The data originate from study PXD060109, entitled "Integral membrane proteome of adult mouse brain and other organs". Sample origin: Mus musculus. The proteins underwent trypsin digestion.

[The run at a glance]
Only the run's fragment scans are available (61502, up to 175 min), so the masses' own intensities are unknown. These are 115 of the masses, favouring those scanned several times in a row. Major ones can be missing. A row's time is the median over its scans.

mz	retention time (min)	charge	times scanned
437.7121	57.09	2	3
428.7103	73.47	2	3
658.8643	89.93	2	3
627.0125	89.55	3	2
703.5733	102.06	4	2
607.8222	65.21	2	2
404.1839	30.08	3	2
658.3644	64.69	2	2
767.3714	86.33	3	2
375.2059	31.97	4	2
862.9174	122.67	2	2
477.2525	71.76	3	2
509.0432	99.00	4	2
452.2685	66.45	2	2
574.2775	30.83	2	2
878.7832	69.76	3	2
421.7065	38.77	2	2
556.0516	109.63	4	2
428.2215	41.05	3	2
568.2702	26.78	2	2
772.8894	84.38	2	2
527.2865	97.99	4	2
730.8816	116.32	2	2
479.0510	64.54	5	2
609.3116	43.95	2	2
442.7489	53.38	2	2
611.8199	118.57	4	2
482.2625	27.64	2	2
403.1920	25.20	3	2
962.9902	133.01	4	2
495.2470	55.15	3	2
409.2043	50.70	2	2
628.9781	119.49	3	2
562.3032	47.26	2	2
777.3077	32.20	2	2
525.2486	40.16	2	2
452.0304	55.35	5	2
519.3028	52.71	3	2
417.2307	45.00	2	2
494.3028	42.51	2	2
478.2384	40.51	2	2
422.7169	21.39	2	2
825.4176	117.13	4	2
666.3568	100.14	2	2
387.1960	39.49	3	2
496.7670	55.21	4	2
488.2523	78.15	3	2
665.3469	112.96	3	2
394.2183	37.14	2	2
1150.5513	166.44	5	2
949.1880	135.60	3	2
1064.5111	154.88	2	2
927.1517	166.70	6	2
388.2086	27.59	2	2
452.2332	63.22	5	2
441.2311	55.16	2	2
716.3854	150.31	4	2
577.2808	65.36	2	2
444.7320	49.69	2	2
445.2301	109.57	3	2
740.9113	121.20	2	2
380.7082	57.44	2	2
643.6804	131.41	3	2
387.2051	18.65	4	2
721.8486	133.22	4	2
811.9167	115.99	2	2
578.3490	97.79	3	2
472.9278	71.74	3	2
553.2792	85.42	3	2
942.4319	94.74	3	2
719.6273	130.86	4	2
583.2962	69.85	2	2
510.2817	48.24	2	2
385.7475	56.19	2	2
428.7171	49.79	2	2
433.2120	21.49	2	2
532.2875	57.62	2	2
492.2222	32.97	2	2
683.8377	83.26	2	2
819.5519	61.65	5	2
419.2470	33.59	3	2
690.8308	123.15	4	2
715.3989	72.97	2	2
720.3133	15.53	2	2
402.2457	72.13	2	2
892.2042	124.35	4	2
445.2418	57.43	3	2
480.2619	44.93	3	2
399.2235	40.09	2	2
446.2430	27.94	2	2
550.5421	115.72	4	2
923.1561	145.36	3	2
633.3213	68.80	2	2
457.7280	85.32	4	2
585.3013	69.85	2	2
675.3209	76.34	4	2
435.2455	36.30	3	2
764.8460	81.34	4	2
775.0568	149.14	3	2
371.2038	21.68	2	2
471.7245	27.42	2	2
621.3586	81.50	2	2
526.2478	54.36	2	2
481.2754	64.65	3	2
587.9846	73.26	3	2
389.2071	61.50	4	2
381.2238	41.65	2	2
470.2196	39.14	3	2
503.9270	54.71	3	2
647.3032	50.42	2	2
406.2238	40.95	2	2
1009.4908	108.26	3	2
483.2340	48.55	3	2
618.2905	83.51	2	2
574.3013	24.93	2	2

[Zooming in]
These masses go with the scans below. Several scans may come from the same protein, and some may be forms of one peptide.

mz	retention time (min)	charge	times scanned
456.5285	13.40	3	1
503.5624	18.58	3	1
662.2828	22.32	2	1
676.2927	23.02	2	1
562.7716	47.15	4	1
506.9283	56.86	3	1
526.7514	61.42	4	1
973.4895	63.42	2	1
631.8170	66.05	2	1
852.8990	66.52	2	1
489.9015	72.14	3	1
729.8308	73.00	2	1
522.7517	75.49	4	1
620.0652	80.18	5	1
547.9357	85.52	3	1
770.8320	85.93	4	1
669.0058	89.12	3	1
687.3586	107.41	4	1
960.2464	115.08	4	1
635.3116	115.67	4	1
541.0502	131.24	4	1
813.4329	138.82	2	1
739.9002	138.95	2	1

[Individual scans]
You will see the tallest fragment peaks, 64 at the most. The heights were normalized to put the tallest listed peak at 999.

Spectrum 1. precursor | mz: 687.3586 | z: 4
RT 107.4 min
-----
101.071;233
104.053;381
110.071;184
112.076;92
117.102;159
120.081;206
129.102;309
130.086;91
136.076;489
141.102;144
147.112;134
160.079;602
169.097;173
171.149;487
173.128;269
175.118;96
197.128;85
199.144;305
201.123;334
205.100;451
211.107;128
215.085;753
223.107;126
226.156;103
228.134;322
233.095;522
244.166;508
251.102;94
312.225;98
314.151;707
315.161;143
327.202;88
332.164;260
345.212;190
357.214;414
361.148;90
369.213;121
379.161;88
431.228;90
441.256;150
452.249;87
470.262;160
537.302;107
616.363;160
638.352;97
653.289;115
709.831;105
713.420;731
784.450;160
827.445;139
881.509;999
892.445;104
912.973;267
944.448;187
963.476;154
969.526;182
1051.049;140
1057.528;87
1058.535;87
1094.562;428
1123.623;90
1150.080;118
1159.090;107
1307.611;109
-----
Identified fragments: Q immonium = 101.071 | M immonium = 104.053 | H immonium = 110.071 | y1-18 = 129.102 | y1-17 = 130.086 | Y immonium = 136.076 | internal PA-28 = 141.102 | y1 = 147.112 | internal PA = 169.097 | internal VV-28 = 171.149 | internal TV-28 = 173.128 | internal VV = 199.144 | internal TV = 201.123 | a2 = 205.100 | b2-18 = 215.085 | internal SY-28 = 223.107 | y2-18 = 226.156 | internal VQ = 228.134 | b2 = 233.095 | y2 = 244.166 | internal SY = 251.102 | b3-18 = 314.151 | y3-18 = 327.202 | b3 = 332.164 | y3 = 345.212 | y7^2 = 357.214 | internal QSY-18 = 361.148 | internal PSAL = 369.213 | internal QSY = 379.161 | b4 = 431.228 | y9^2 = 441.256 | internal PSALT = 470.262 | internal PAPSAL = 537.302 | y6 = 616.363 | y7 = 713.420 | y8 = 784.450 | y9 = 881.509 | y17^2 = 912.973 | y18^2 = 969.526 | y19^2 = 1051.049 | b19-17^2 = 1057.528 | y20^2 = 1094.562 | y11 = 1123.623 | y21-17^2 = 1150.080
What it could be:
1) MTVVQSYLGDTHYKEIPAPSALTPK (high)
From: Calcium-transporting ATPase (Atp2b3, A2ALL9)

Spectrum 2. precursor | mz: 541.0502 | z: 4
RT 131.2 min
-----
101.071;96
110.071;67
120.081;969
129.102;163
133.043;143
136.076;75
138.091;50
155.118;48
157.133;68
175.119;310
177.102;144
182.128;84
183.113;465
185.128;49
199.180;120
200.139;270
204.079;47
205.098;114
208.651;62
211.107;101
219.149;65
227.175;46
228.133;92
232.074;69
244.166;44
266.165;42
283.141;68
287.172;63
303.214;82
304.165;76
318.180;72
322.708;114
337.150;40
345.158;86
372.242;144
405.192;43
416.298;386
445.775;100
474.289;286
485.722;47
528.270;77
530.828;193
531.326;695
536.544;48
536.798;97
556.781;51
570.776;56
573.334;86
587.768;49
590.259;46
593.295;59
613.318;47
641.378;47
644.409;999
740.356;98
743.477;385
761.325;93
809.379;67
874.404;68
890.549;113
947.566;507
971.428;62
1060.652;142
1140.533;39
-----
Identified fragments: a1 = 101.071 | F immonium = 120.081 | C(cam) immonium = 133.043 | internal AL-28 = 157.133 | y1 = 175.119 | internal GF-28 = 177.102 | internal AL = 185.128 | internal LL-28 = 199.180 | a2 = 200.139 | internal C(cam)A-28 = 204.079 | internal GF = 205.098 | y3^2 = 208.651 | b2-17 = 211.107 | internal LL = 227.175 | b2 = 228.133 | internal C(cam)A = 232.074 | y4^2 = 266.165 | y2 = 303.214 | internal GFV = 304.165 | internal LGF = 318.180 | y5^2 = 322.708 | internal C(cam)AL = 345.158 | y6^2 = 372.242 | y3 = 416.298 | y7^2 = 445.775 | y8^2 = 474.289 | b9-18^2 = 485.722 | y9^2 = 530.828 | y4 = 531.326 | parent-18^4 = 536.544 | parent-17^4 = 536.798 | y5 = 644.409 | b7-17 = 740.356 | y6 = 743.477 | y7 = 890.549 | y8 = 947.566 | b9-17 = 971.428 | y9 = 1060.652
What it could be:
1) QVGNKTEC(cam)ALLGFVLDLKR (high)
From: Calcium-transporting ATPase (Atp2b3, A2ALL9)

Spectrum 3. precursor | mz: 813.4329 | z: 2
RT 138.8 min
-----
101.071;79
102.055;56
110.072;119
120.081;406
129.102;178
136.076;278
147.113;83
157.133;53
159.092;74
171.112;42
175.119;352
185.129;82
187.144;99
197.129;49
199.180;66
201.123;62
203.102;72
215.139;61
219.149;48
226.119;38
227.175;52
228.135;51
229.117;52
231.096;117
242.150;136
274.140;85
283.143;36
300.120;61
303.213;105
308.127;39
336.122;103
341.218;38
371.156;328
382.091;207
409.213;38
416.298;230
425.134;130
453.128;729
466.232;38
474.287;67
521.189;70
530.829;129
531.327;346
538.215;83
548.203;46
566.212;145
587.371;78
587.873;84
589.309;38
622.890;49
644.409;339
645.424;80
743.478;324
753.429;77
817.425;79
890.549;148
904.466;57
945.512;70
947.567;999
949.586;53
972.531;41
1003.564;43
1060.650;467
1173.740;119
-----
Relative to scan 2, the neutral mass is about 535.32 Da lighter. Shared peaks include that scan's y4, y5, y6, y7, y8, y8^2, y9 and y9^2.
Identified fragments: E immonium = 102.055 | F immonium = 120.081 | internal AL-28 = 157.133 | internal LG = 171.112 | y1 = 175.119 | internal AL = 185.129 | internal LL-28 = 199.180 | internal LD-28 = 201.123 | a2 = 203.102 | internal LL = 227.175 | internal LD = 229.117 | b2 = 231.096 | y2 = 303.213 | internal C(triox)AL = 336.122 | b3 = 382.091 | y3 = 416.298 | a4 = 425.134 | b4 = 453.128 | y8^2 = 474.287 | y9^2 = 530.829 | y4 = 531.327 | a5 = 538.215 | b5-18 = 548.203 | b5 = 566.212 | y10^2 = 587.371 | y10^2 M+1 = 587.873 | y11^2 = 622.890 | y5 = 644.409 | y6 = 743.478 | y7 = 890.549 | y8 = 947.567 | y9 = 1060.650 | y10 = 1173.740
What it could be:
1) TEC(triox)ALLGFVLDLKR (fairly high)
From: Calcium-transporting ATPase (Atp2b3, A2ALL9)

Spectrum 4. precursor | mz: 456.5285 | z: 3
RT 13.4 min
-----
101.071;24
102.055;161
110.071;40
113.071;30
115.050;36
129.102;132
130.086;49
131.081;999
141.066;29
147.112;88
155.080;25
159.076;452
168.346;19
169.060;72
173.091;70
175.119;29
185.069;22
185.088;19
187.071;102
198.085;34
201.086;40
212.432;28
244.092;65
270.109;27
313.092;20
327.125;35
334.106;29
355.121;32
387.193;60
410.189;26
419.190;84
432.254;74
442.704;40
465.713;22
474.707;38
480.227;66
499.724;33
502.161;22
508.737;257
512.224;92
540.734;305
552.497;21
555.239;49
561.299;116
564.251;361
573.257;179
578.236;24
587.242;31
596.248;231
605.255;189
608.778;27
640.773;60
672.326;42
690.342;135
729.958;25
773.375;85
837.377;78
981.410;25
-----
Identified fragments: E immonium = 102.055 | internal GG = 115.050 | y1-18 = 129.102 | y1-17 = 130.086 | a2 = 131.081 | b2-18 = 141.066 | y1 = 147.112 | b2 = 159.076 | internal EG-18 = 169.060 | internal AE-28 = 173.091 | internal EG = 187.071 | internal AE = 201.086 | internal EGG = 244.092 | b3-18 = 270.109 | internal GEM(ox) = 334.106 | y6-64^2 = 387.193 | y6-18^2 = 410.189 | y6^2 = 419.190 | y3 = 432.254 | y7-18^2 = 474.707 | y8-64^2 = 480.227 | y9-64^2 = 508.737 | y8^2 = 512.224 | y9^2 = 540.734 | y4 = 561.299 | y10-64^2 = 573.257 | y10-18^2 = 596.248 | y10^2 = 605.255 | y11-64^2 = 608.778 | y11^2 = 640.773 | y5-18 = 672.326 | y5 = 690.342 | y6-64 = 773.375 | y6 = 837.377
What it could be:
1) SAEGGEM(ox)EEREK (high)
From: Calcium-transporting ATPase (Atp2b3, A2ALL9)

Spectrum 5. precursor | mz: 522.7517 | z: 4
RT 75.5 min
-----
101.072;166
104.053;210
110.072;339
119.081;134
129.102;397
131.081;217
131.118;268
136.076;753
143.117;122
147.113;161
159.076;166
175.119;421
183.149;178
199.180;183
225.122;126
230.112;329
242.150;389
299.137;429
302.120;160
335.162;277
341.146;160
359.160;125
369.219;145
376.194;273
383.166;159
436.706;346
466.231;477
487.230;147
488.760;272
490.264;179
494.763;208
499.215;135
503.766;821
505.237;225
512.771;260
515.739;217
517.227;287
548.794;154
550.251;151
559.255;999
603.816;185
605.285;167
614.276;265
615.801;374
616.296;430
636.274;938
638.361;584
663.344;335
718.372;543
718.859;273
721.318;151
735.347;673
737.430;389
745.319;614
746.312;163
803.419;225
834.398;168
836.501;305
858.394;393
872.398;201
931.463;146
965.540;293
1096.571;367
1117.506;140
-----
Identified fragments: M immonium = 104.053 | H immonium = 110.072 | a2 = 131.081 | b2 = 159.076 | y1 = 175.119 | y4 = 376.194 | internal SGTH = 383.166 | y8^2 = 436.706 | y9^2 = 487.230 | b5-18 = 499.215 | y5 = 505.237 | y10^2 = 515.739 | b5 = 517.227 | y11-18^2 = 550.251 | y11^2 = 559.255 | b6 = 614.276 | y12^2 = 615.801 | y6 = 636.274 | y13-18^2 = 663.344 | y7 = 735.347 | b7 = 745.319 | b8 = 858.394 | y8 = 872.398 | y11 = 1117.506
What it could be:
1) SADKDPMLLSGTHVMEGSGR (high)
From: Calcium-transporting ATPase (Atp2b3, A2ALL9)

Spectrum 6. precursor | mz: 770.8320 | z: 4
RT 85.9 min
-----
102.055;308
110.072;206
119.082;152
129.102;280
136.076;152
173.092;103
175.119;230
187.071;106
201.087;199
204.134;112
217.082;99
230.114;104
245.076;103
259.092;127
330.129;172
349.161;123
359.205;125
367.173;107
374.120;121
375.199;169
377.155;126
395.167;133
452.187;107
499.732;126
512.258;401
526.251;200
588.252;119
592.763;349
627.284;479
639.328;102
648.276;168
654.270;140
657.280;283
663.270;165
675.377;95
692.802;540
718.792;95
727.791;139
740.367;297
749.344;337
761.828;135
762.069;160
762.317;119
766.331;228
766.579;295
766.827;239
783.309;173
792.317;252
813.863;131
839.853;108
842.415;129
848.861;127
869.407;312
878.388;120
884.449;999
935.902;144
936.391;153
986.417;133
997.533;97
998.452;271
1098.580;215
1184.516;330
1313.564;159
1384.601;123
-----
Identified fragments: a1 = 102.055 | H immonium = 110.072 | a2 = 173.092 | y1 = 175.119 | internal EG = 187.071 | b2 = 201.087 | internal TD = 217.082 | a3 = 230.114 | internal DE = 245.076 | internal EE = 259.092 | internal GHGP = 349.161 | a4 = 367.173 | internal DEE = 374.120 | y3 = 375.199 | b4-18 = 377.155 | b4 = 395.167 | b5 = 452.187 | y8^2 = 499.732 | y4 = 512.258 | b7-18 = 588.252 | y10^2 = 592.763 | y5 = 627.284 | y11-18^2 = 648.276 | b13-18^2 = 654.270 | y11^2 = 657.280 | b13^2 = 663.270 | y12^2 = 692.802 | b14-18^2 = 718.792 | b14^2 = 727.791 | y6 = 740.367 | y13^2 = 749.344 | parent-18^4 = 766.331 | parent-17^4 = 766.579 | parent-17^4 M+1 = 766.827 | b15-18^2 = 783.309 | b15^2 = 792.317 | y14^2 = 813.863 | b16-18^2 = 839.853 | b16^2 = 848.861 | y7 = 869.407 | y15^2 = 878.388 | y16^2 = 935.902 | y17^2 = 986.417 | y8 = 998.452 | y10 = 1184.516 | y11 = 1313.564 | y12 = 1384.601
What it could be:
1) EAGHGPGKDEMTDEELAEGEEEIDHAER (high)
From: Calcium-transporting ATPase (Atp2b3, A2ALL9)
Probable second peptide in the scan: AEEITIPADVTPER, 2+, precursor 770.90. Ions: b3 = 330.129 | y8 = 884.449 | y9 = 997.533 | y10 = 1098.580

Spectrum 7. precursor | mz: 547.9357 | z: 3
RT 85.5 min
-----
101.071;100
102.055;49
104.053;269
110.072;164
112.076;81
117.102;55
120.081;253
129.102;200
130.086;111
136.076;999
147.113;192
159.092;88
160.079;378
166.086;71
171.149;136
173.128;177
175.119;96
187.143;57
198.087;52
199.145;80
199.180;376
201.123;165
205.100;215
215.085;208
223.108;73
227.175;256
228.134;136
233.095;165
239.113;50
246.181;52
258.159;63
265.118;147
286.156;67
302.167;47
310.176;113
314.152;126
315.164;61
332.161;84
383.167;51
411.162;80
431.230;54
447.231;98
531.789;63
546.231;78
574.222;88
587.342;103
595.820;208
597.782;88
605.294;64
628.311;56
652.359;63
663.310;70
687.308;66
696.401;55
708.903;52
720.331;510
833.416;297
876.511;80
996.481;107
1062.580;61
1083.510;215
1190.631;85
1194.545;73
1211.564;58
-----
Compared with scan 1, the neutral mass is about 1104.62 Da lighter. Shared peaks include scan 1's b2, b3, b4 and y1.
Identified fragments: Q immonium = 101.071 | M immonium = 104.053 | H immonium = 110.072 | y1-18 = 129.102 | y1-17 = 130.086 | Y immonium = 136.076 | y1 = 147.113 | internal VV-28 = 171.149 | internal TV-28 = 173.128 | internal VV = 199.145 | internal TV = 201.123 | a2 = 205.100 | b2-18 = 215.085 | internal VQ = 228.134 | b2 = 233.095 | internal TH = 239.113 | y2 = 310.176 | b3-18 = 314.152 | internal VQS = 315.164 | b3 = 332.161 | internal GDTH = 411.162 | b4 = 431.230 | y3 = 447.231 | y10-17^2 = 597.782 | b6-18 = 628.311 | y5 = 663.310 | y6 = 720.331 | y7 = 833.416 | y8 = 996.481 | y9 = 1083.510 | y10-17 = 1194.545 | y10 = 1211.564
What it could be:
1) MTVVQSYLGDTHYK (high)
From: Calcium-transporting ATPase (Atp2b3, A2ALL9)

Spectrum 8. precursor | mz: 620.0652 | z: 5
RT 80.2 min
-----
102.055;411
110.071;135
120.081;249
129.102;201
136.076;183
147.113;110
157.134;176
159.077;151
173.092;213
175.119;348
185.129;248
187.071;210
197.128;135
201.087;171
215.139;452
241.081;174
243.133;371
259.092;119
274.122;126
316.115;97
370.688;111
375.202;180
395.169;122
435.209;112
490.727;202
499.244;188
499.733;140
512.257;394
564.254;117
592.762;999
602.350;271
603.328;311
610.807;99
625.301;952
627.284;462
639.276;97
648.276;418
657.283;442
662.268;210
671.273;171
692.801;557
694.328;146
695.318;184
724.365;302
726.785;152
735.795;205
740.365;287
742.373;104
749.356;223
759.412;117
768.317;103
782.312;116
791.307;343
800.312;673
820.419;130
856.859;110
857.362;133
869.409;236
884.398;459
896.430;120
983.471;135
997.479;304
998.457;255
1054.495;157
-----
Against scan 6, the neutral mass is about 15.99 Da heavier. Shared peaks include scan 6's y6, y7, y8, y8^2, y10^2, y11^2, y12^2 and y13^2. Moved by the same mass, divided by the ion's charge: scan 6's b13^2 to 671.273, b14^2 to 735.795, b15^2 to 800.312, b16^2 to 856.859.
Identified fragments: a1 = 102.055 | H immonium = 110.071 | internal LA-28 = 157.134 | internal EG-28 = 159.077 | a2 = 173.092 | y1 = 175.119 | internal LA = 185.129 | internal EG = 187.071 | b2 = 201.087 | internal EL-28 = 215.139 | internal EE-18 = 241.081 | internal EL = 243.133 | internal EE = 259.092 | internal EGE = 316.115 | y6^2 = 370.688 | y3 = 375.202 | b4 = 395.169 | y7^2 = 435.209 | y8-18^2 = 490.727 | y8^2 = 499.733 | y4 = 512.257 | y9^2 = 564.254 | y10^2 = 592.762 | y5 = 627.284 | y11-18^2 = 648.276 | y11^2 = 657.283 | b13-18^2 = 662.268 | b13^2 = 671.273 | y12^2 = 692.801 | b14-18^2 = 726.785 | b14^2 = 735.795 | y6 = 740.365 | y13^2 = 749.356 | b15-18^2 = 791.307 | b15^2 = 800.312 | b16^2 = 856.859 | b16^2 M+1 = 857.362 | y7 = 869.409 | y8 = 998.457
What it could be:
1) EAGHGPGKDEM(ox)TDEELAEGEEEIDHAER (high)
From: Calcium-transporting ATPase (Atp2b3, A2ALL9)

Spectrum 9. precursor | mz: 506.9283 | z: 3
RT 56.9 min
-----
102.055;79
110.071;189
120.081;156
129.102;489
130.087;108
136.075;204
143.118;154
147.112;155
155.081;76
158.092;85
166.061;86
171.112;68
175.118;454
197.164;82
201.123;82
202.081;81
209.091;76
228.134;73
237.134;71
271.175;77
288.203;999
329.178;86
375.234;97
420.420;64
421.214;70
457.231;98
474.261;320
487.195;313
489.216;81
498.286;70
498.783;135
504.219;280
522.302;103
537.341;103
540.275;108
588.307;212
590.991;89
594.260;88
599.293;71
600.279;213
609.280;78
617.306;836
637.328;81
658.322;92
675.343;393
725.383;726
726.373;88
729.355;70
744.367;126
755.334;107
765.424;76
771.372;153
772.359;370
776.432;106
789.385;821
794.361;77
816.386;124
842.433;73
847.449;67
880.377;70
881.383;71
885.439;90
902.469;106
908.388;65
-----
Identified fragments: E immonium = 102.055 | y1-17 = 158.092 | y1 = 175.118 | internal NS = 202.081 | internal NI = 228.134 | y2-17 = 271.175 | y2 = 288.203 | b8-18^2 = 457.231 | y4 = 474.261 | b4-17 = 487.195 | b4 = 504.219 | y5 = 588.307 | b5-18 = 599.293 | b5-17 = 600.279 | b5 = 617.306 | y6-17 = 658.322 | y6 = 675.343 | y7-18 = 771.372 | y7-17 = 772.359 | y7 = 789.385 | y8-17 = 885.439 | y8 = 902.469
What it could be:
1) KC(cam)TNILNSNGELR (high)
From: Calcium-transporting ATPase (Atp2b3, A2ALL9)

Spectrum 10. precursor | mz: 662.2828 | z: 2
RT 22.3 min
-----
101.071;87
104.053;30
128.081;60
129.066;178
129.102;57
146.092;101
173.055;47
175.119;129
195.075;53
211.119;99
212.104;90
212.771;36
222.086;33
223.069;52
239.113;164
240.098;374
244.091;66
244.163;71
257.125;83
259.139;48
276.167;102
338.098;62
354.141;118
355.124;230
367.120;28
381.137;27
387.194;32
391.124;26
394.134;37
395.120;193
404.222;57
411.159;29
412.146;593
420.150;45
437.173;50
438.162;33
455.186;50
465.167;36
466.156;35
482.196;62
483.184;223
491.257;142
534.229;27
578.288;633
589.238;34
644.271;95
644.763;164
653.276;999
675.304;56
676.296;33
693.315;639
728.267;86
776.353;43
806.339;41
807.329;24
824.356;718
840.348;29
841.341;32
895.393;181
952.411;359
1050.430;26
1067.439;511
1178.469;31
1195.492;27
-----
Identified fragments: a1 = 101.071 | M immonium = 104.053 | internal GA = 129.066 | internal DG = 173.055 | y1 = 175.119 | b2-18 = 239.113 | b2-17 = 240.098 | internal QD = 244.091 | b2 = 257.125 | y2-17 = 259.139 | y2 = 276.167 | b3-18 = 354.141 | b3-17 = 355.124 | y3-17 = 387.194 | y3 = 404.222 | b4-18 = 411.159 | b4-17 = 412.146 | b5-18 = 482.196 | b5-17 = 483.184 | y4 = 491.257 | y10^2 = 534.229 | y5 = 578.288 | parent-18^2 = 653.276 | y6-18 = 675.304 | y6-17 = 676.296 | y6 = 693.315 | b7-18 = 728.267 | y7-18 = 806.339 | y7-17 = 807.329 | y7 = 824.356 | y8 = 895.393 | y9 = 952.411 | y10 = 1067.439 | y11-17 = 1178.469 | y11 = 1195.492
What it could be:
1) QQDGAMDSSQTR (high)
From: Calcium-transporting ATPase (Atp2b3, A2ALL9)

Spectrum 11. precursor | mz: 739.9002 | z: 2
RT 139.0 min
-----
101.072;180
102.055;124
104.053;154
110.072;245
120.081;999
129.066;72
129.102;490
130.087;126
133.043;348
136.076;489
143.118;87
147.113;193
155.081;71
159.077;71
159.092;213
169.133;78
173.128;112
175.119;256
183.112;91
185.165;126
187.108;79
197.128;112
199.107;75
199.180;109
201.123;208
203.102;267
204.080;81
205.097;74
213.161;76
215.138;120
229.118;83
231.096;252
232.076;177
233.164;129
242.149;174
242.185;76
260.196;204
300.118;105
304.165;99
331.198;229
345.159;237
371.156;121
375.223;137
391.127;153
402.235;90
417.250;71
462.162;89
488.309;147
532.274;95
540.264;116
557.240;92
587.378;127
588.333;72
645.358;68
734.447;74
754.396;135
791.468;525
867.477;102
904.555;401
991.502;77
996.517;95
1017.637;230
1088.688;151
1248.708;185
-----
Identified fragments: E immonium = 102.055 | F immonium = 120.081 | y1-18 = 129.102 | y1-17 = 130.087 | C(cam) immonium = 133.043 | y1 = 147.113 | internal VL-28 = 185.165 | internal LD-28 = 201.123 | a2 = 203.102 | internal C(cam)A-28 = 204.080 | internal GF = 205.097 | internal VL = 213.161 | internal LD = 229.118 | b2 = 231.096 | internal C(cam)A = 232.076 | y2-18 = 242.185 | y2 = 260.196 | internal GFV = 304.165 | internal C(cam)AL = 345.159 | y3 = 375.223 | b3 = 391.127 | internal LGFV = 417.250 | b4 = 462.162 | y4 = 488.309 | b5-18 = 557.240 | y5 = 587.378 | y6 = 734.447 | y7 = 791.468 | y8 = 904.555 | b9 = 991.502 | y9 = 1017.637 | y10 = 1088.688 | y11 = 1248.708
What it could be:
1) TEC(cam)ALLGFVLDLK (high)
From: Calcium-transporting ATPase (Atp2b3, A2ALL9)

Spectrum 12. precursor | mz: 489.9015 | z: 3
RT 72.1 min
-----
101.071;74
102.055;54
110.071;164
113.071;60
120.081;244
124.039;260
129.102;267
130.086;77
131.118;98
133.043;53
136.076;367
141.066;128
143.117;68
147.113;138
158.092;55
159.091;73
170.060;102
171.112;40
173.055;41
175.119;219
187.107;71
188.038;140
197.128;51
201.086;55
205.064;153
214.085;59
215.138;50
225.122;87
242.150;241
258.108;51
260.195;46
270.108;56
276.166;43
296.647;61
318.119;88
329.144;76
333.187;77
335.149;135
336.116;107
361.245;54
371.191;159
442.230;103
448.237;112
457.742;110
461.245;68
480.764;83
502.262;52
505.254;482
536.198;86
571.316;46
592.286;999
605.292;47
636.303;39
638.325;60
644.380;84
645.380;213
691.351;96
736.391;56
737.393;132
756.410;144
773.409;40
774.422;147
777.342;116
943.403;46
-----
Identified fragments: Q immonium = 101.071 | E immonium = 102.055 | C(cam) immonium = 133.043 | Y immonium = 136.076 | internal GL-28 = 143.117 | y1-17 = 158.092 | internal GL = 171.112 | internal GD = 173.055 | y1 = 175.119 | internal VS = 187.107 | internal EA = 201.086 | b2-17 = 225.122 | b2 = 242.150 | internal QE = 258.108 | y5^2 = 296.647 | y2-17 = 318.119 | internal QEA = 329.144 | y2 = 335.149 | internal YGD = 336.116 | b3 = 371.191 | b4 = 442.230 | y3 = 448.237 | y4 = 505.254 | y5 = 592.286 | b5 = 605.292 | y6 = 691.351 | b7 = 777.342
What it could be:
1) IQEAYGDVSGLC(cam)R (high)
From: Calcium-transporting ATPase (Atp2b3, A2ALL9)

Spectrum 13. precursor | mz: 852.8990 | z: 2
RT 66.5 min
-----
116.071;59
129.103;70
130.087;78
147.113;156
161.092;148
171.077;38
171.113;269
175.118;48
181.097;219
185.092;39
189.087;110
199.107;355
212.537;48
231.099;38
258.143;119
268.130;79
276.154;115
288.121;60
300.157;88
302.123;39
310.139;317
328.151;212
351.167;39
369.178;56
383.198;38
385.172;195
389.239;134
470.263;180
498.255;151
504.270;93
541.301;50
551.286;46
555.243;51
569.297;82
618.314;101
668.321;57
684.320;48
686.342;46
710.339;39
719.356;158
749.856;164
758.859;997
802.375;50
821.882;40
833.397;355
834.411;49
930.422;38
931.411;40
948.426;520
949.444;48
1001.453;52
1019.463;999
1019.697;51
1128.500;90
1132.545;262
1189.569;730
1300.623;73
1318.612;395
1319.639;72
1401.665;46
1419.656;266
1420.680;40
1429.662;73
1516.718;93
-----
Identified fragments: y1-18 = 129.103 | y1-17 = 130.087 | y1 = 147.113 | a2 = 161.092 | b2-18 = 171.077 | internal GL = 171.113 | internal PT-18 = 181.097 | internal SP = 185.092 | b2 = 189.087 | internal PT = 199.107 | internal TE = 231.099 | a3 = 258.143 | b3-18 = 268.130 | y2 = 276.154 | internal TEG = 288.121 | internal EGL = 300.157 | internal PTE-18 = 310.139 | internal PTE = 328.151 | b4-18 = 369.178 | internal PTEG = 385.172 | y3 = 389.239 | internal PTEGL = 498.255 | y4 = 504.270 | b6-18 = 555.243 | internal PTEGLA = 569.297 | y5 = 618.314 | b7-18 = 668.321 | b7 = 686.342 | y13^2 = 710.339 | y6 = 719.356 | y14-18^2 = 749.856 | y14^2 = 758.859 | y15^2 = 802.375 | y7 = 833.397 | y8-18 = 930.422 | y8 = 948.426 | y9-18 = 1001.453 | y9 = 1019.463 | y10 = 1132.545 | y11 = 1189.569 | y12 = 1318.612 | y13 = 1419.656 | y14 = 1516.718
What it could be:
1) TSPTEGLADNTNDLEK (high)
From: Calcium-transporting ATPase (Atp2b3, A2ALL9)

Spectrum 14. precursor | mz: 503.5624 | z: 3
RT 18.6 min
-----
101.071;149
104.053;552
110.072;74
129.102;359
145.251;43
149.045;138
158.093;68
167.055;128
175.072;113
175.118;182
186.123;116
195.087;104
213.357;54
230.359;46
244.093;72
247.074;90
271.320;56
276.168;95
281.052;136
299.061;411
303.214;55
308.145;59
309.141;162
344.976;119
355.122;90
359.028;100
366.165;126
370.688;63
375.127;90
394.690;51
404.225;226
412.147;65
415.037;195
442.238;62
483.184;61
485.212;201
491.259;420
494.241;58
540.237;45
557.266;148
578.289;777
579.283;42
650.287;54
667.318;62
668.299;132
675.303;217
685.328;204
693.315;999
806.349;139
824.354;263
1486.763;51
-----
Compared with scan 10, the neutral mass is about 185.11 Da heavier. Recurring here: that scan's y1, y2, y3, y4, y5, y6 and y7. Moved by the same mass: that scan's b2 to 442.238 (b4 here).
Identified fragments: Q immonium = 101.071 | M immonium = 104.053 | y1-17 = 158.093 | internal SS = 175.072 | y1 = 175.118 | b2 = 186.123 | internal QD = 244.093 | internal MD = 247.074 | y2 = 276.168 | y3 = 404.225 | b4 = 442.238 | y4 = 491.259 | b5-17 = 540.237 | b5 = 557.266 | y5 = 578.289 | b7-18 = 667.318 | b7-17 = 668.299 | y6-18 = 675.303 | b7 = 685.328 | y6 = 693.315 | y7-18 = 806.349 | y7 = 824.354
What it could be:
1) GKQQDGAMDSSQTR (high)
From: Calcium-transporting ATPase (Atp2b3, A2ALL9)

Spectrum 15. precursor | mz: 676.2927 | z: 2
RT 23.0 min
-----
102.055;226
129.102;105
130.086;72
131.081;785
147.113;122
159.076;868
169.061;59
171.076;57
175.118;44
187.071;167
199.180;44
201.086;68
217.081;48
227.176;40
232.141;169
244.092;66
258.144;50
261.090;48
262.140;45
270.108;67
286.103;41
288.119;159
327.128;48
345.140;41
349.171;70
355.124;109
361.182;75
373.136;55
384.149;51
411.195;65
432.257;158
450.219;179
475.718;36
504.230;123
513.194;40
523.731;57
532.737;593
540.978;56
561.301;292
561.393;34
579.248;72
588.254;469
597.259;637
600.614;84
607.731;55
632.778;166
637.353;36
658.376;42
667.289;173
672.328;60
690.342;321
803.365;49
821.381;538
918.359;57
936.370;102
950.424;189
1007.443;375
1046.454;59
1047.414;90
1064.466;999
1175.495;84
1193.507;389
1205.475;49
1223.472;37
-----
Compared with scan 4, this peptide measures about 15.99 Da lighter. Shared peaks include scan 4's b2, y1, y3, y4 and y5. Shifted by that mass, divided by the ion's charge: that scan's y6 to 821.381, y6^2 to 411.195, y8^2 to 504.230, y9^2 to 532.737, y10^2 to 597.259.
Identified fragments: E immonium = 102.055 | y1-18 = 129.102 | y1-17 = 130.086 | a2 = 131.081 | y1 = 147.113 | b2 = 159.076 | internal EG-18 = 169.061 | internal EG = 187.071 | internal AE = 201.086 | internal EGG = 244.092 | y2-18 = 258.144 | internal EM = 261.090 | b3-18 = 270.108 | b3 = 288.119 | b4-18 = 327.128 | b4 = 345.140 | internal EGGE = 373.136 | b5-18 = 384.149 | y6^2 = 411.195 | y3 = 432.257 | y7^2 = 475.718 | y8^2 = 504.230 | b6-18 = 513.194 | y9-18^2 = 523.731 | y9^2 = 532.737 | y4 = 561.301 | y10-18^2 = 588.254 | y10^2 = 597.259 | y11^2 = 632.778 | parent-18^2 = 667.289 | y5-18 = 672.328 | y5 = 690.342 | y6-18 = 803.365 | y6 = 821.381 | y7 = 950.424 | y8 = 1007.443 | y9-18 = 1046.454 | y9 = 1064.466 | y10-18 = 1175.495 | y10 = 1193.507 | b11 = 1205.475
What it could be:
1) SAEGGEMEEREK (high)
From: Calcium-transporting ATPase (Atp2b3, A2ALL9)

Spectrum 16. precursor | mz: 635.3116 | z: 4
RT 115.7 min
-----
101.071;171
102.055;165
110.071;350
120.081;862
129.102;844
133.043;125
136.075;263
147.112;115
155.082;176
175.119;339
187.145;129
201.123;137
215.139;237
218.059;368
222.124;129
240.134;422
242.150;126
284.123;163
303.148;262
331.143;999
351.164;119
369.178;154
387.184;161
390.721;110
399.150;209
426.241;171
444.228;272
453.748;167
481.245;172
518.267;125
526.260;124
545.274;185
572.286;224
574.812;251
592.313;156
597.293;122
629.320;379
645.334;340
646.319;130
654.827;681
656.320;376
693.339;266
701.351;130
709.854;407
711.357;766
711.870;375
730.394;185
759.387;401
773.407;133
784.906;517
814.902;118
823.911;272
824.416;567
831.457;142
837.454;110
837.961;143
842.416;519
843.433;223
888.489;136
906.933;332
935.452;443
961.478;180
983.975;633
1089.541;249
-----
Identified fragments: Q immonium = 101.071 | E immonium = 102.055 | F immonium = 120.081 | a1 = 133.043 | internal PG = 155.082 | y1 = 175.119 | b2 = 218.059 | internal IQ = 242.150 | internal PGE = 284.123 | a3 = 303.148 | b3 = 331.143 | internal PGED = 399.150 | b4 = 444.228 | y7^2 = 453.748 | y8^2 = 518.267 | b5 = 572.286 | y9^2 = 574.812 | y10-17^2 = 646.319 | y10^2 = 654.827 | y16^3 = 656.320 | y12^2 = 784.906 | y6-18 = 831.457 | y13^2 = 842.416 | y7-18 = 888.489 | y14^2 = 906.933 | y15^2 = 935.452 | y16^2 = 983.975
What it could be:
1) C(cam)GIIQPGEDFLC(cam)LEGKEFNRR (high)
From: Calcium-transporting ATPase (Atp2b3, A2ALL9)

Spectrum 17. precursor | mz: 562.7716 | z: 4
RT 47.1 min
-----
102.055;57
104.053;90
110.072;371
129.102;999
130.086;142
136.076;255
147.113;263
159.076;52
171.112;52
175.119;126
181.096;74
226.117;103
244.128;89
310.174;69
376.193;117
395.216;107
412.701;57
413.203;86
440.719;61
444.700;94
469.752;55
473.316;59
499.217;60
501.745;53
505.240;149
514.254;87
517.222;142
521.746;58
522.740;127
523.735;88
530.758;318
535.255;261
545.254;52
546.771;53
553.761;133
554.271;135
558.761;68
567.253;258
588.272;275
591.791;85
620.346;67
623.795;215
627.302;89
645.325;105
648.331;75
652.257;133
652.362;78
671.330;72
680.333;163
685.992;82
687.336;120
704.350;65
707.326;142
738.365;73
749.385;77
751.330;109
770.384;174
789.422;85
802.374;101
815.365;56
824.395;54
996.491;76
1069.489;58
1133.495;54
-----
Against scan 5, the neutral mass is about 160.08 Da heavier. The peaks in common include scan 5's y1, y4 and y5.
Identified fragments: E immonium = 102.055 | M immonium = 104.053 | H immonium = 110.072 | y1 = 175.119 | y4 = 376.193 | y8-64^2 = 412.701 | y8^2 = 444.700 | b9^2 = 501.745 | y5 = 505.240 | y10^2 = 523.735 | y15^3 = 535.255 | parent-64^4 = 546.771 | y11^2 = 567.253 | y6-64 = 588.272 | y12-64^2 = 591.791 | y12^2 = 623.795 | b6-18 = 627.302 | b6 = 645.325 | y13-64^2 = 648.331 | y13-18^2 = 671.330 | y13^2 = 680.333 | y7-64 = 687.336 | y20^3 = 707.326 | b14^2 = 749.385 | y7 = 751.330 | y15-64^2 = 770.384 | y15^2 = 802.374 | y8-64 = 824.395 | y11 = 1133.495
What it could be:
1) KSADKDPM(ox)LLSGTHVM(ox)EGSGR (high)
From: Calcium-transporting ATPase (Atp2b3, A2ALL9)

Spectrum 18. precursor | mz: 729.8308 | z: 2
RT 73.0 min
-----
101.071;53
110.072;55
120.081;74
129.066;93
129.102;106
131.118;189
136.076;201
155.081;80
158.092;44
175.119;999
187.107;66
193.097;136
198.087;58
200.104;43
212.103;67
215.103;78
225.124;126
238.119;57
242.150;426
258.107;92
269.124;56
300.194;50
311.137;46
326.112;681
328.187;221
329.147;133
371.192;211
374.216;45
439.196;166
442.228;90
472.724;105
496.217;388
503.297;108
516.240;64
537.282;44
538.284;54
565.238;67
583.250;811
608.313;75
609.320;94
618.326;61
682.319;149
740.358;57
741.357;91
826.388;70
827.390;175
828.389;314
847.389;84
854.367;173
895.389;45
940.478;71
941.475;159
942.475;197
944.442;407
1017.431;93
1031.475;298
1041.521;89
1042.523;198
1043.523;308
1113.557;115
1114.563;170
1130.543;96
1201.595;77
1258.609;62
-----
Against scan 12, this peptide measures about 9.04 Da lighter. The peaks in common include scan 12's b2, b3, b4 and y1. Moved by the same mass: scan 12's y2 to 326.112, y3 to 439.196, y4 to 496.217, y5 to 583.250, y6 to 682.319.
Identified fragments: Q immonium = 101.071 | Y immonium = 136.076 | y1-17 = 158.092 | y1 = 175.119 | internal VS = 187.107 | internal DV = 215.103 | b2-17 = 225.124 | b2 = 242.150 | internal QE = 258.107 | internal QEA-18 = 311.137 | y2 = 326.112 | internal QEA = 329.147 | b3 = 371.192 | y3 = 439.196 | b4 = 442.228 | y4 = 496.217 | y5-18 = 565.238 | y5 = 583.250 | y6 = 682.319 | y8 = 854.367 | y9 = 1017.431
What it could be:
1) IQEAYGDVSGLC(triox)R (fairly high)
From: Calcium-transporting ATPase (Atp2b3, A2ALL9)

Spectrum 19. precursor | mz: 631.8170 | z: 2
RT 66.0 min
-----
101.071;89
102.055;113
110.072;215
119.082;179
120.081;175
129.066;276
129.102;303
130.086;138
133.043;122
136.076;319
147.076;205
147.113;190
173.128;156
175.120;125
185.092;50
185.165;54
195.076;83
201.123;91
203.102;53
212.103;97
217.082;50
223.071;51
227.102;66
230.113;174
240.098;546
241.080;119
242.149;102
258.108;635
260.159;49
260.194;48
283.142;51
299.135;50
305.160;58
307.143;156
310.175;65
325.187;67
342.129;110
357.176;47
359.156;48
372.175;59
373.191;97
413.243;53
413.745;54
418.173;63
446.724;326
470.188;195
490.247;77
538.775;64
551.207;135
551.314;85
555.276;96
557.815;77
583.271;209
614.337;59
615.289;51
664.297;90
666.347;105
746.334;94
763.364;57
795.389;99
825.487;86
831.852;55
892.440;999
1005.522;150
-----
Identified fragments: Q immonium = 101.071 | a1 = 102.055 | y1-18 = 129.102 | y1-17 = 130.086 | Y immonium = 136.076 | y1 = 147.113 | internal PE = 227.102 | a2 = 230.113 | b2-18 = 240.098 | b2-17 = 241.080 | internal QI = 242.149 | b2 = 258.108 | y2 = 310.175 | internal PED = 342.129 | internal DQL = 357.176 | y7^2 = 446.724 | internal PEDQ = 470.188 | y4 = 551.314 | internal PEDQL = 583.271 | y5 = 666.347 | internal PEDQLY = 746.334 | y6 = 795.389 | y7 = 892.440 | y8 = 1005.522
What it could be:
1) EQIPEDQLYK (high)
From: Calcium-transporting ATPase (Atp2b3, A2ALL9)

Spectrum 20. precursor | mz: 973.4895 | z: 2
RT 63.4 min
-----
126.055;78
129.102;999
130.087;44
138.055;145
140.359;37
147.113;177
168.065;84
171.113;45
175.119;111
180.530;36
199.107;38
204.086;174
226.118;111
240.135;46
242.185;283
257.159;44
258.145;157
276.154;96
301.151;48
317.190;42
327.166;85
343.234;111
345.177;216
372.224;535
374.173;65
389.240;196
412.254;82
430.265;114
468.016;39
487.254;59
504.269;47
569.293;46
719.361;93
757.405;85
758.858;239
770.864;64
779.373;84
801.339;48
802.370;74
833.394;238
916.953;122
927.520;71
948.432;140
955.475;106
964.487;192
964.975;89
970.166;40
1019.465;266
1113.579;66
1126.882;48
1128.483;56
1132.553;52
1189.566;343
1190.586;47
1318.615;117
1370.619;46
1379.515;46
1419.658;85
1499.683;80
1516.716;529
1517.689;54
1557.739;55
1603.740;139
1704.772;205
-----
Compared with scan 13, this peptide measures about 241.18 Da heavier. Shared peaks include scan 13's y9, y10, y11, y12, y13, y14, y14^2 and y15^2. Shifted by that mass: scan 13's b2 to 430.265 (b4 here), b7 to 927.520 (b9 here).
Identified fragments: y1-18 = 129.102 | y1-17 = 130.087 | y1 = 147.113 | internal GL = 171.113 | internal PT = 199.107 | b2 = 242.185 | y2-18 = 258.145 | y2 = 276.154 | b3 = 343.234 | y3 = 389.240 | b4-18 = 412.254 | b4 = 430.265 | y4 = 504.269 | internal PTEGLA = 569.293 | y6 = 719.361 | b7 = 757.405 | y14^2 = 758.858 | b15-17^2 = 770.864 | b15^2 = 779.373 | y15^2 = 802.370 | y7 = 833.394 | y17^2 = 916.953 | b9 = 927.520 | y8 = 948.432 | parent-18^2 = 964.487 | parent-17^2 = 964.975 | y9 = 1019.465 | b11 = 1113.579 | y10 = 1132.553 | y11 = 1189.566 | y12 = 1318.615 | y13 = 1419.658 | y14-17 = 1499.683 | y14 = 1516.716 | b15 = 1557.739 | y15 = 1603.740 | y16 = 1704.772
What it could be:
1) LKTSPTEGLADNTNDLEK (high)
From: Calcium-transporting ATPase (Atp2b3, A2ALL9)

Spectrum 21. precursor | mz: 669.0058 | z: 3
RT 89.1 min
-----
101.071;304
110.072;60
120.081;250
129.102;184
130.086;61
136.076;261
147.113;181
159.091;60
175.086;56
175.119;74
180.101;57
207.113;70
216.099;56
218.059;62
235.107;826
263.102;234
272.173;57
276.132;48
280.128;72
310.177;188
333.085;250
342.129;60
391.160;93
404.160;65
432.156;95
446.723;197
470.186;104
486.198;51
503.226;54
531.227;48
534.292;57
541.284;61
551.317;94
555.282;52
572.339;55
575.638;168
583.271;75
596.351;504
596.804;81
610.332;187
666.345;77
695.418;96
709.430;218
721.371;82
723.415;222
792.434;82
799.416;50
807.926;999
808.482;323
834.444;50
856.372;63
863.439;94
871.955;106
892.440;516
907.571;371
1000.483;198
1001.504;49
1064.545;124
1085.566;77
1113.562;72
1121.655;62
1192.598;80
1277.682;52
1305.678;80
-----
Relative to scan 19, this peptide measures about 742.38 Da heavier. The peaks in common include scan 19's y1, y2, y4, y5, y7 and y7^2. Moved by the same mass: that scan's b2 to 1000.483 (b8 here).
Identified fragments: Q immonium = 101.071 | F immonium = 120.081 | y1-18 = 129.102 | y1-17 = 130.086 | Y immonium = 136.076 | y1 = 147.113 | a2 = 235.107 | b2 = 263.102 | internal FQ = 276.132 | y2 = 310.177 | internal PED = 342.129 | b3 = 391.160 | y7^2 = 446.723 | internal PEDQ = 470.186 | y4-17 = 534.292 | y4 = 551.317 | internal PEDQL = 583.271 | b10-18^2 = 596.804 | internal PVREQ = 610.332 | y5 = 666.345 | internal PVREQI = 723.415 | y13-17^2 = 799.416 | y13^2 = 807.926 | y14-17^2 = 863.439 | y14^2 = 871.955 | y7 = 892.440 | b8 = 1000.483 | a9 = 1085.566 | b9 = 1113.562
What it could be:
1) DFQPVREQIPEDQLYK (high)
From: Calcium-transporting ATPase (Atp2b3, A2ALL9)

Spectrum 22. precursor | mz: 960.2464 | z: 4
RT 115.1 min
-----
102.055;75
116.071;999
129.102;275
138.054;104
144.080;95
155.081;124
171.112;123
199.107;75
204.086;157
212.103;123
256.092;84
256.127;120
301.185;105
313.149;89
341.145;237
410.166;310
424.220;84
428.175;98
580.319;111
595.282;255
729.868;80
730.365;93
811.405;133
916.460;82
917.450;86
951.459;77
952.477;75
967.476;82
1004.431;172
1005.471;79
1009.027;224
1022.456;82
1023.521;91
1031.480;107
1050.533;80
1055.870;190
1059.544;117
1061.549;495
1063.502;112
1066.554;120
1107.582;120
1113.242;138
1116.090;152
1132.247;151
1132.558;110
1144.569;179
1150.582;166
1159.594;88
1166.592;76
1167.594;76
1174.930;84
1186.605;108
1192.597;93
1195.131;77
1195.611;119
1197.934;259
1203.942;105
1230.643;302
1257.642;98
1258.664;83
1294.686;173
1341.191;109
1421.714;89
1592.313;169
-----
Identified fragments: E immonium = 102.055 | y1 = 116.071 | internal PG = 155.081 | internal TP-28 = 171.112 | internal TP = 199.107 | internal NP = 212.103 | b3-18 = 256.127 | internal PGGE = 341.145 | internal PPSAA = 424.220 | internal PGGES = 428.175 | y11-18 = 951.459 | y21-17^2 = 952.477 | b9 = 967.476 | b19^2 = 1009.027 | b31^3 = 1023.521 | b20-18^2 = 1050.533 | b20^2 = 1059.544 | b32^3 = 1061.549 | b10 = 1066.554 | b21-17^2 = 1107.582 | b21^2 = 1116.090 | b11-17 = 1150.582 | b22^2 = 1159.594 | b11 = 1167.594 | b36^3 = 1174.930 | b23-17^2 = 1186.605 | b23^2 = 1195.131 | b37^3 = 1203.942 | b24^2 = 1230.643 | b25^2 = 1294.686
What it could be:
1) SSVLSQLHDVTNLSTPTHVTLSAAKPPSAAGNPGGESIP (fairly high)
From: Calcium-transporting ATPase (Atp2b3, A2ALL9)

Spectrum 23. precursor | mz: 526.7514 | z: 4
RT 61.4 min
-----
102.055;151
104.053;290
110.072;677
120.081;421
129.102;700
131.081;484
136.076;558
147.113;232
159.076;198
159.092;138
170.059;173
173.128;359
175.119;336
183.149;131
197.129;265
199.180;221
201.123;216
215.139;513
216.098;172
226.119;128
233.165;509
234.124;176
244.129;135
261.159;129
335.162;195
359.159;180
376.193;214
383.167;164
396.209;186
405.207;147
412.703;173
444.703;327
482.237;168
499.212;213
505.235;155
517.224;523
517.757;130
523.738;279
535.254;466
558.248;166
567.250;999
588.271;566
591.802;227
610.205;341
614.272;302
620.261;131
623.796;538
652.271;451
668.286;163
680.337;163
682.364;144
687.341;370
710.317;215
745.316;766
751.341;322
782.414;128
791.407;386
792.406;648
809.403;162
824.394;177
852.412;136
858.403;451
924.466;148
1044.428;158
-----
Compared with scan 5, this peptide measures about 16.00 Da heavier. The peaks in common include that scan's b2, b5, b6, b7, b8, y1, y4 and y5. Moved by the same mass, divided by the ion's charge: scan 5's y6 to 652.271, y7 to 751.341, y8^2 to 444.703, y10^2 to 523.738, y11^2 to 567.250.
Identified fragments: E immonium = 102.055 | M immonium = 104.053 | H immonium = 110.072 | a2 = 131.081 | b2 = 159.076 | internal LS-28 = 173.128 | y1 = 175.119 | internal LS = 201.123 | internal DK = 244.129 | y4 = 376.193 | internal SGTH = 383.167 | y8-64^2 = 412.703 | y8^2 = 444.703 | b5-18 = 499.212 | y5 = 505.235 | b5 = 517.224 | y10^2 = 523.738 | y11-64^2 = 535.254 | y11-18^2 = 558.248 | y11^2 = 567.250 | y6-64 = 588.271 | b6 = 614.272 | y12^2 = 623.796 | y6 = 652.271 | y13^2 = 680.337 | y7-64 = 687.341 | b7 = 745.316 | y7 = 751.341 | y8-64 = 824.394 | b8 = 858.403
What it could be:
1) SADKDPMLLSGTHVM(ox)EGSGR (high)
From: Calcium-transporting ATPase (Atp2b3, A2ALL9)

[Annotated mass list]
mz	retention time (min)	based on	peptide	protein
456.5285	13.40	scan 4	SAEGGEM(ox)EEREK	Atp2b3
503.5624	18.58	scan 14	GKQQDGAMDSSQTR	Atp2b3
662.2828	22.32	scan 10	QQDGAMDSSQTR	Atp2b3
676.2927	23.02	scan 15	SAEGGEMEEREK	Atp2b3
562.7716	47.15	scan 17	KSADKDPM(ox)LLSGTHVM(ox)EGSGR	Atp2b3
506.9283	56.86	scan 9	KC(cam)TNILNSNGELR	Atp2b3
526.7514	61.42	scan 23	SADKDPMLLSGTHVM(ox)EGSGR	Atp2b3
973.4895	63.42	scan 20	LKTSPTEGLADNTNDLEK	Atp2b3
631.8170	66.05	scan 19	EQIPEDQLYK	Atp2b3
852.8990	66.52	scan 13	TSPTEGLADNTNDLEK	Atp2b3
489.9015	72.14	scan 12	IQEAYGDVSGLC(cam)R	Atp2b3
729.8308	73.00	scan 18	IQEAYGDVSGLC(triox)R	Atp2b3
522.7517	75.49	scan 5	SADKDPMLLSGTHVMEGSGR	Atp2b3
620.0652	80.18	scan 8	EAGHGPGKDEM(ox)TDEELAEGEEEIDHAER	Atp2b3
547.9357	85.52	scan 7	MTVVQSYLGDTHYK	Atp2b3
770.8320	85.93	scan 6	EAGHGPGKDEMTDEELAEGEEEIDHAER	Atp2b3
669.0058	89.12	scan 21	DFQPVREQIPEDQLYK	Atp2b3
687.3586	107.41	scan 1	MTVVQSYLGDTHYKEIPAPSALTPK	Atp2b3
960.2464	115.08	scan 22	SSVLSQLHDVTNLSTPTHVTLSAAKPPSAAGNPGGESIP	Atp2b3
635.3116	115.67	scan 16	C(cam)GIIQPGEDFLC(cam)LEGKEFNRR	Atp2b3
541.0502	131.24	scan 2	QVGNKTEC(cam)ALLGFVLDLKR	Atp2b3
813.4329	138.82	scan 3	TEC(triox)ALLGFVLDLKR	Atp2b3
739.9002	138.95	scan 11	TEC(cam)ALLGFVLDLK	Atp2b3

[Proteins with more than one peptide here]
- Scans 1, 2, 3, 4, 5, 6, 7, 8, 9, 10, 11, 12, 13, 14, 15, 16, 17, 18, 19, 20, 21, 22 and 23: 19 peptides of Calcium-transporting ATPase (Atp2b3, A2ALL9). These scans cover residues 49-61, 63-80, 253-273, 306-319, 336-347, 483-507, 538-572, 608-620, 719-739, 1068-1095 and 1135-1173 of its 1173 residues.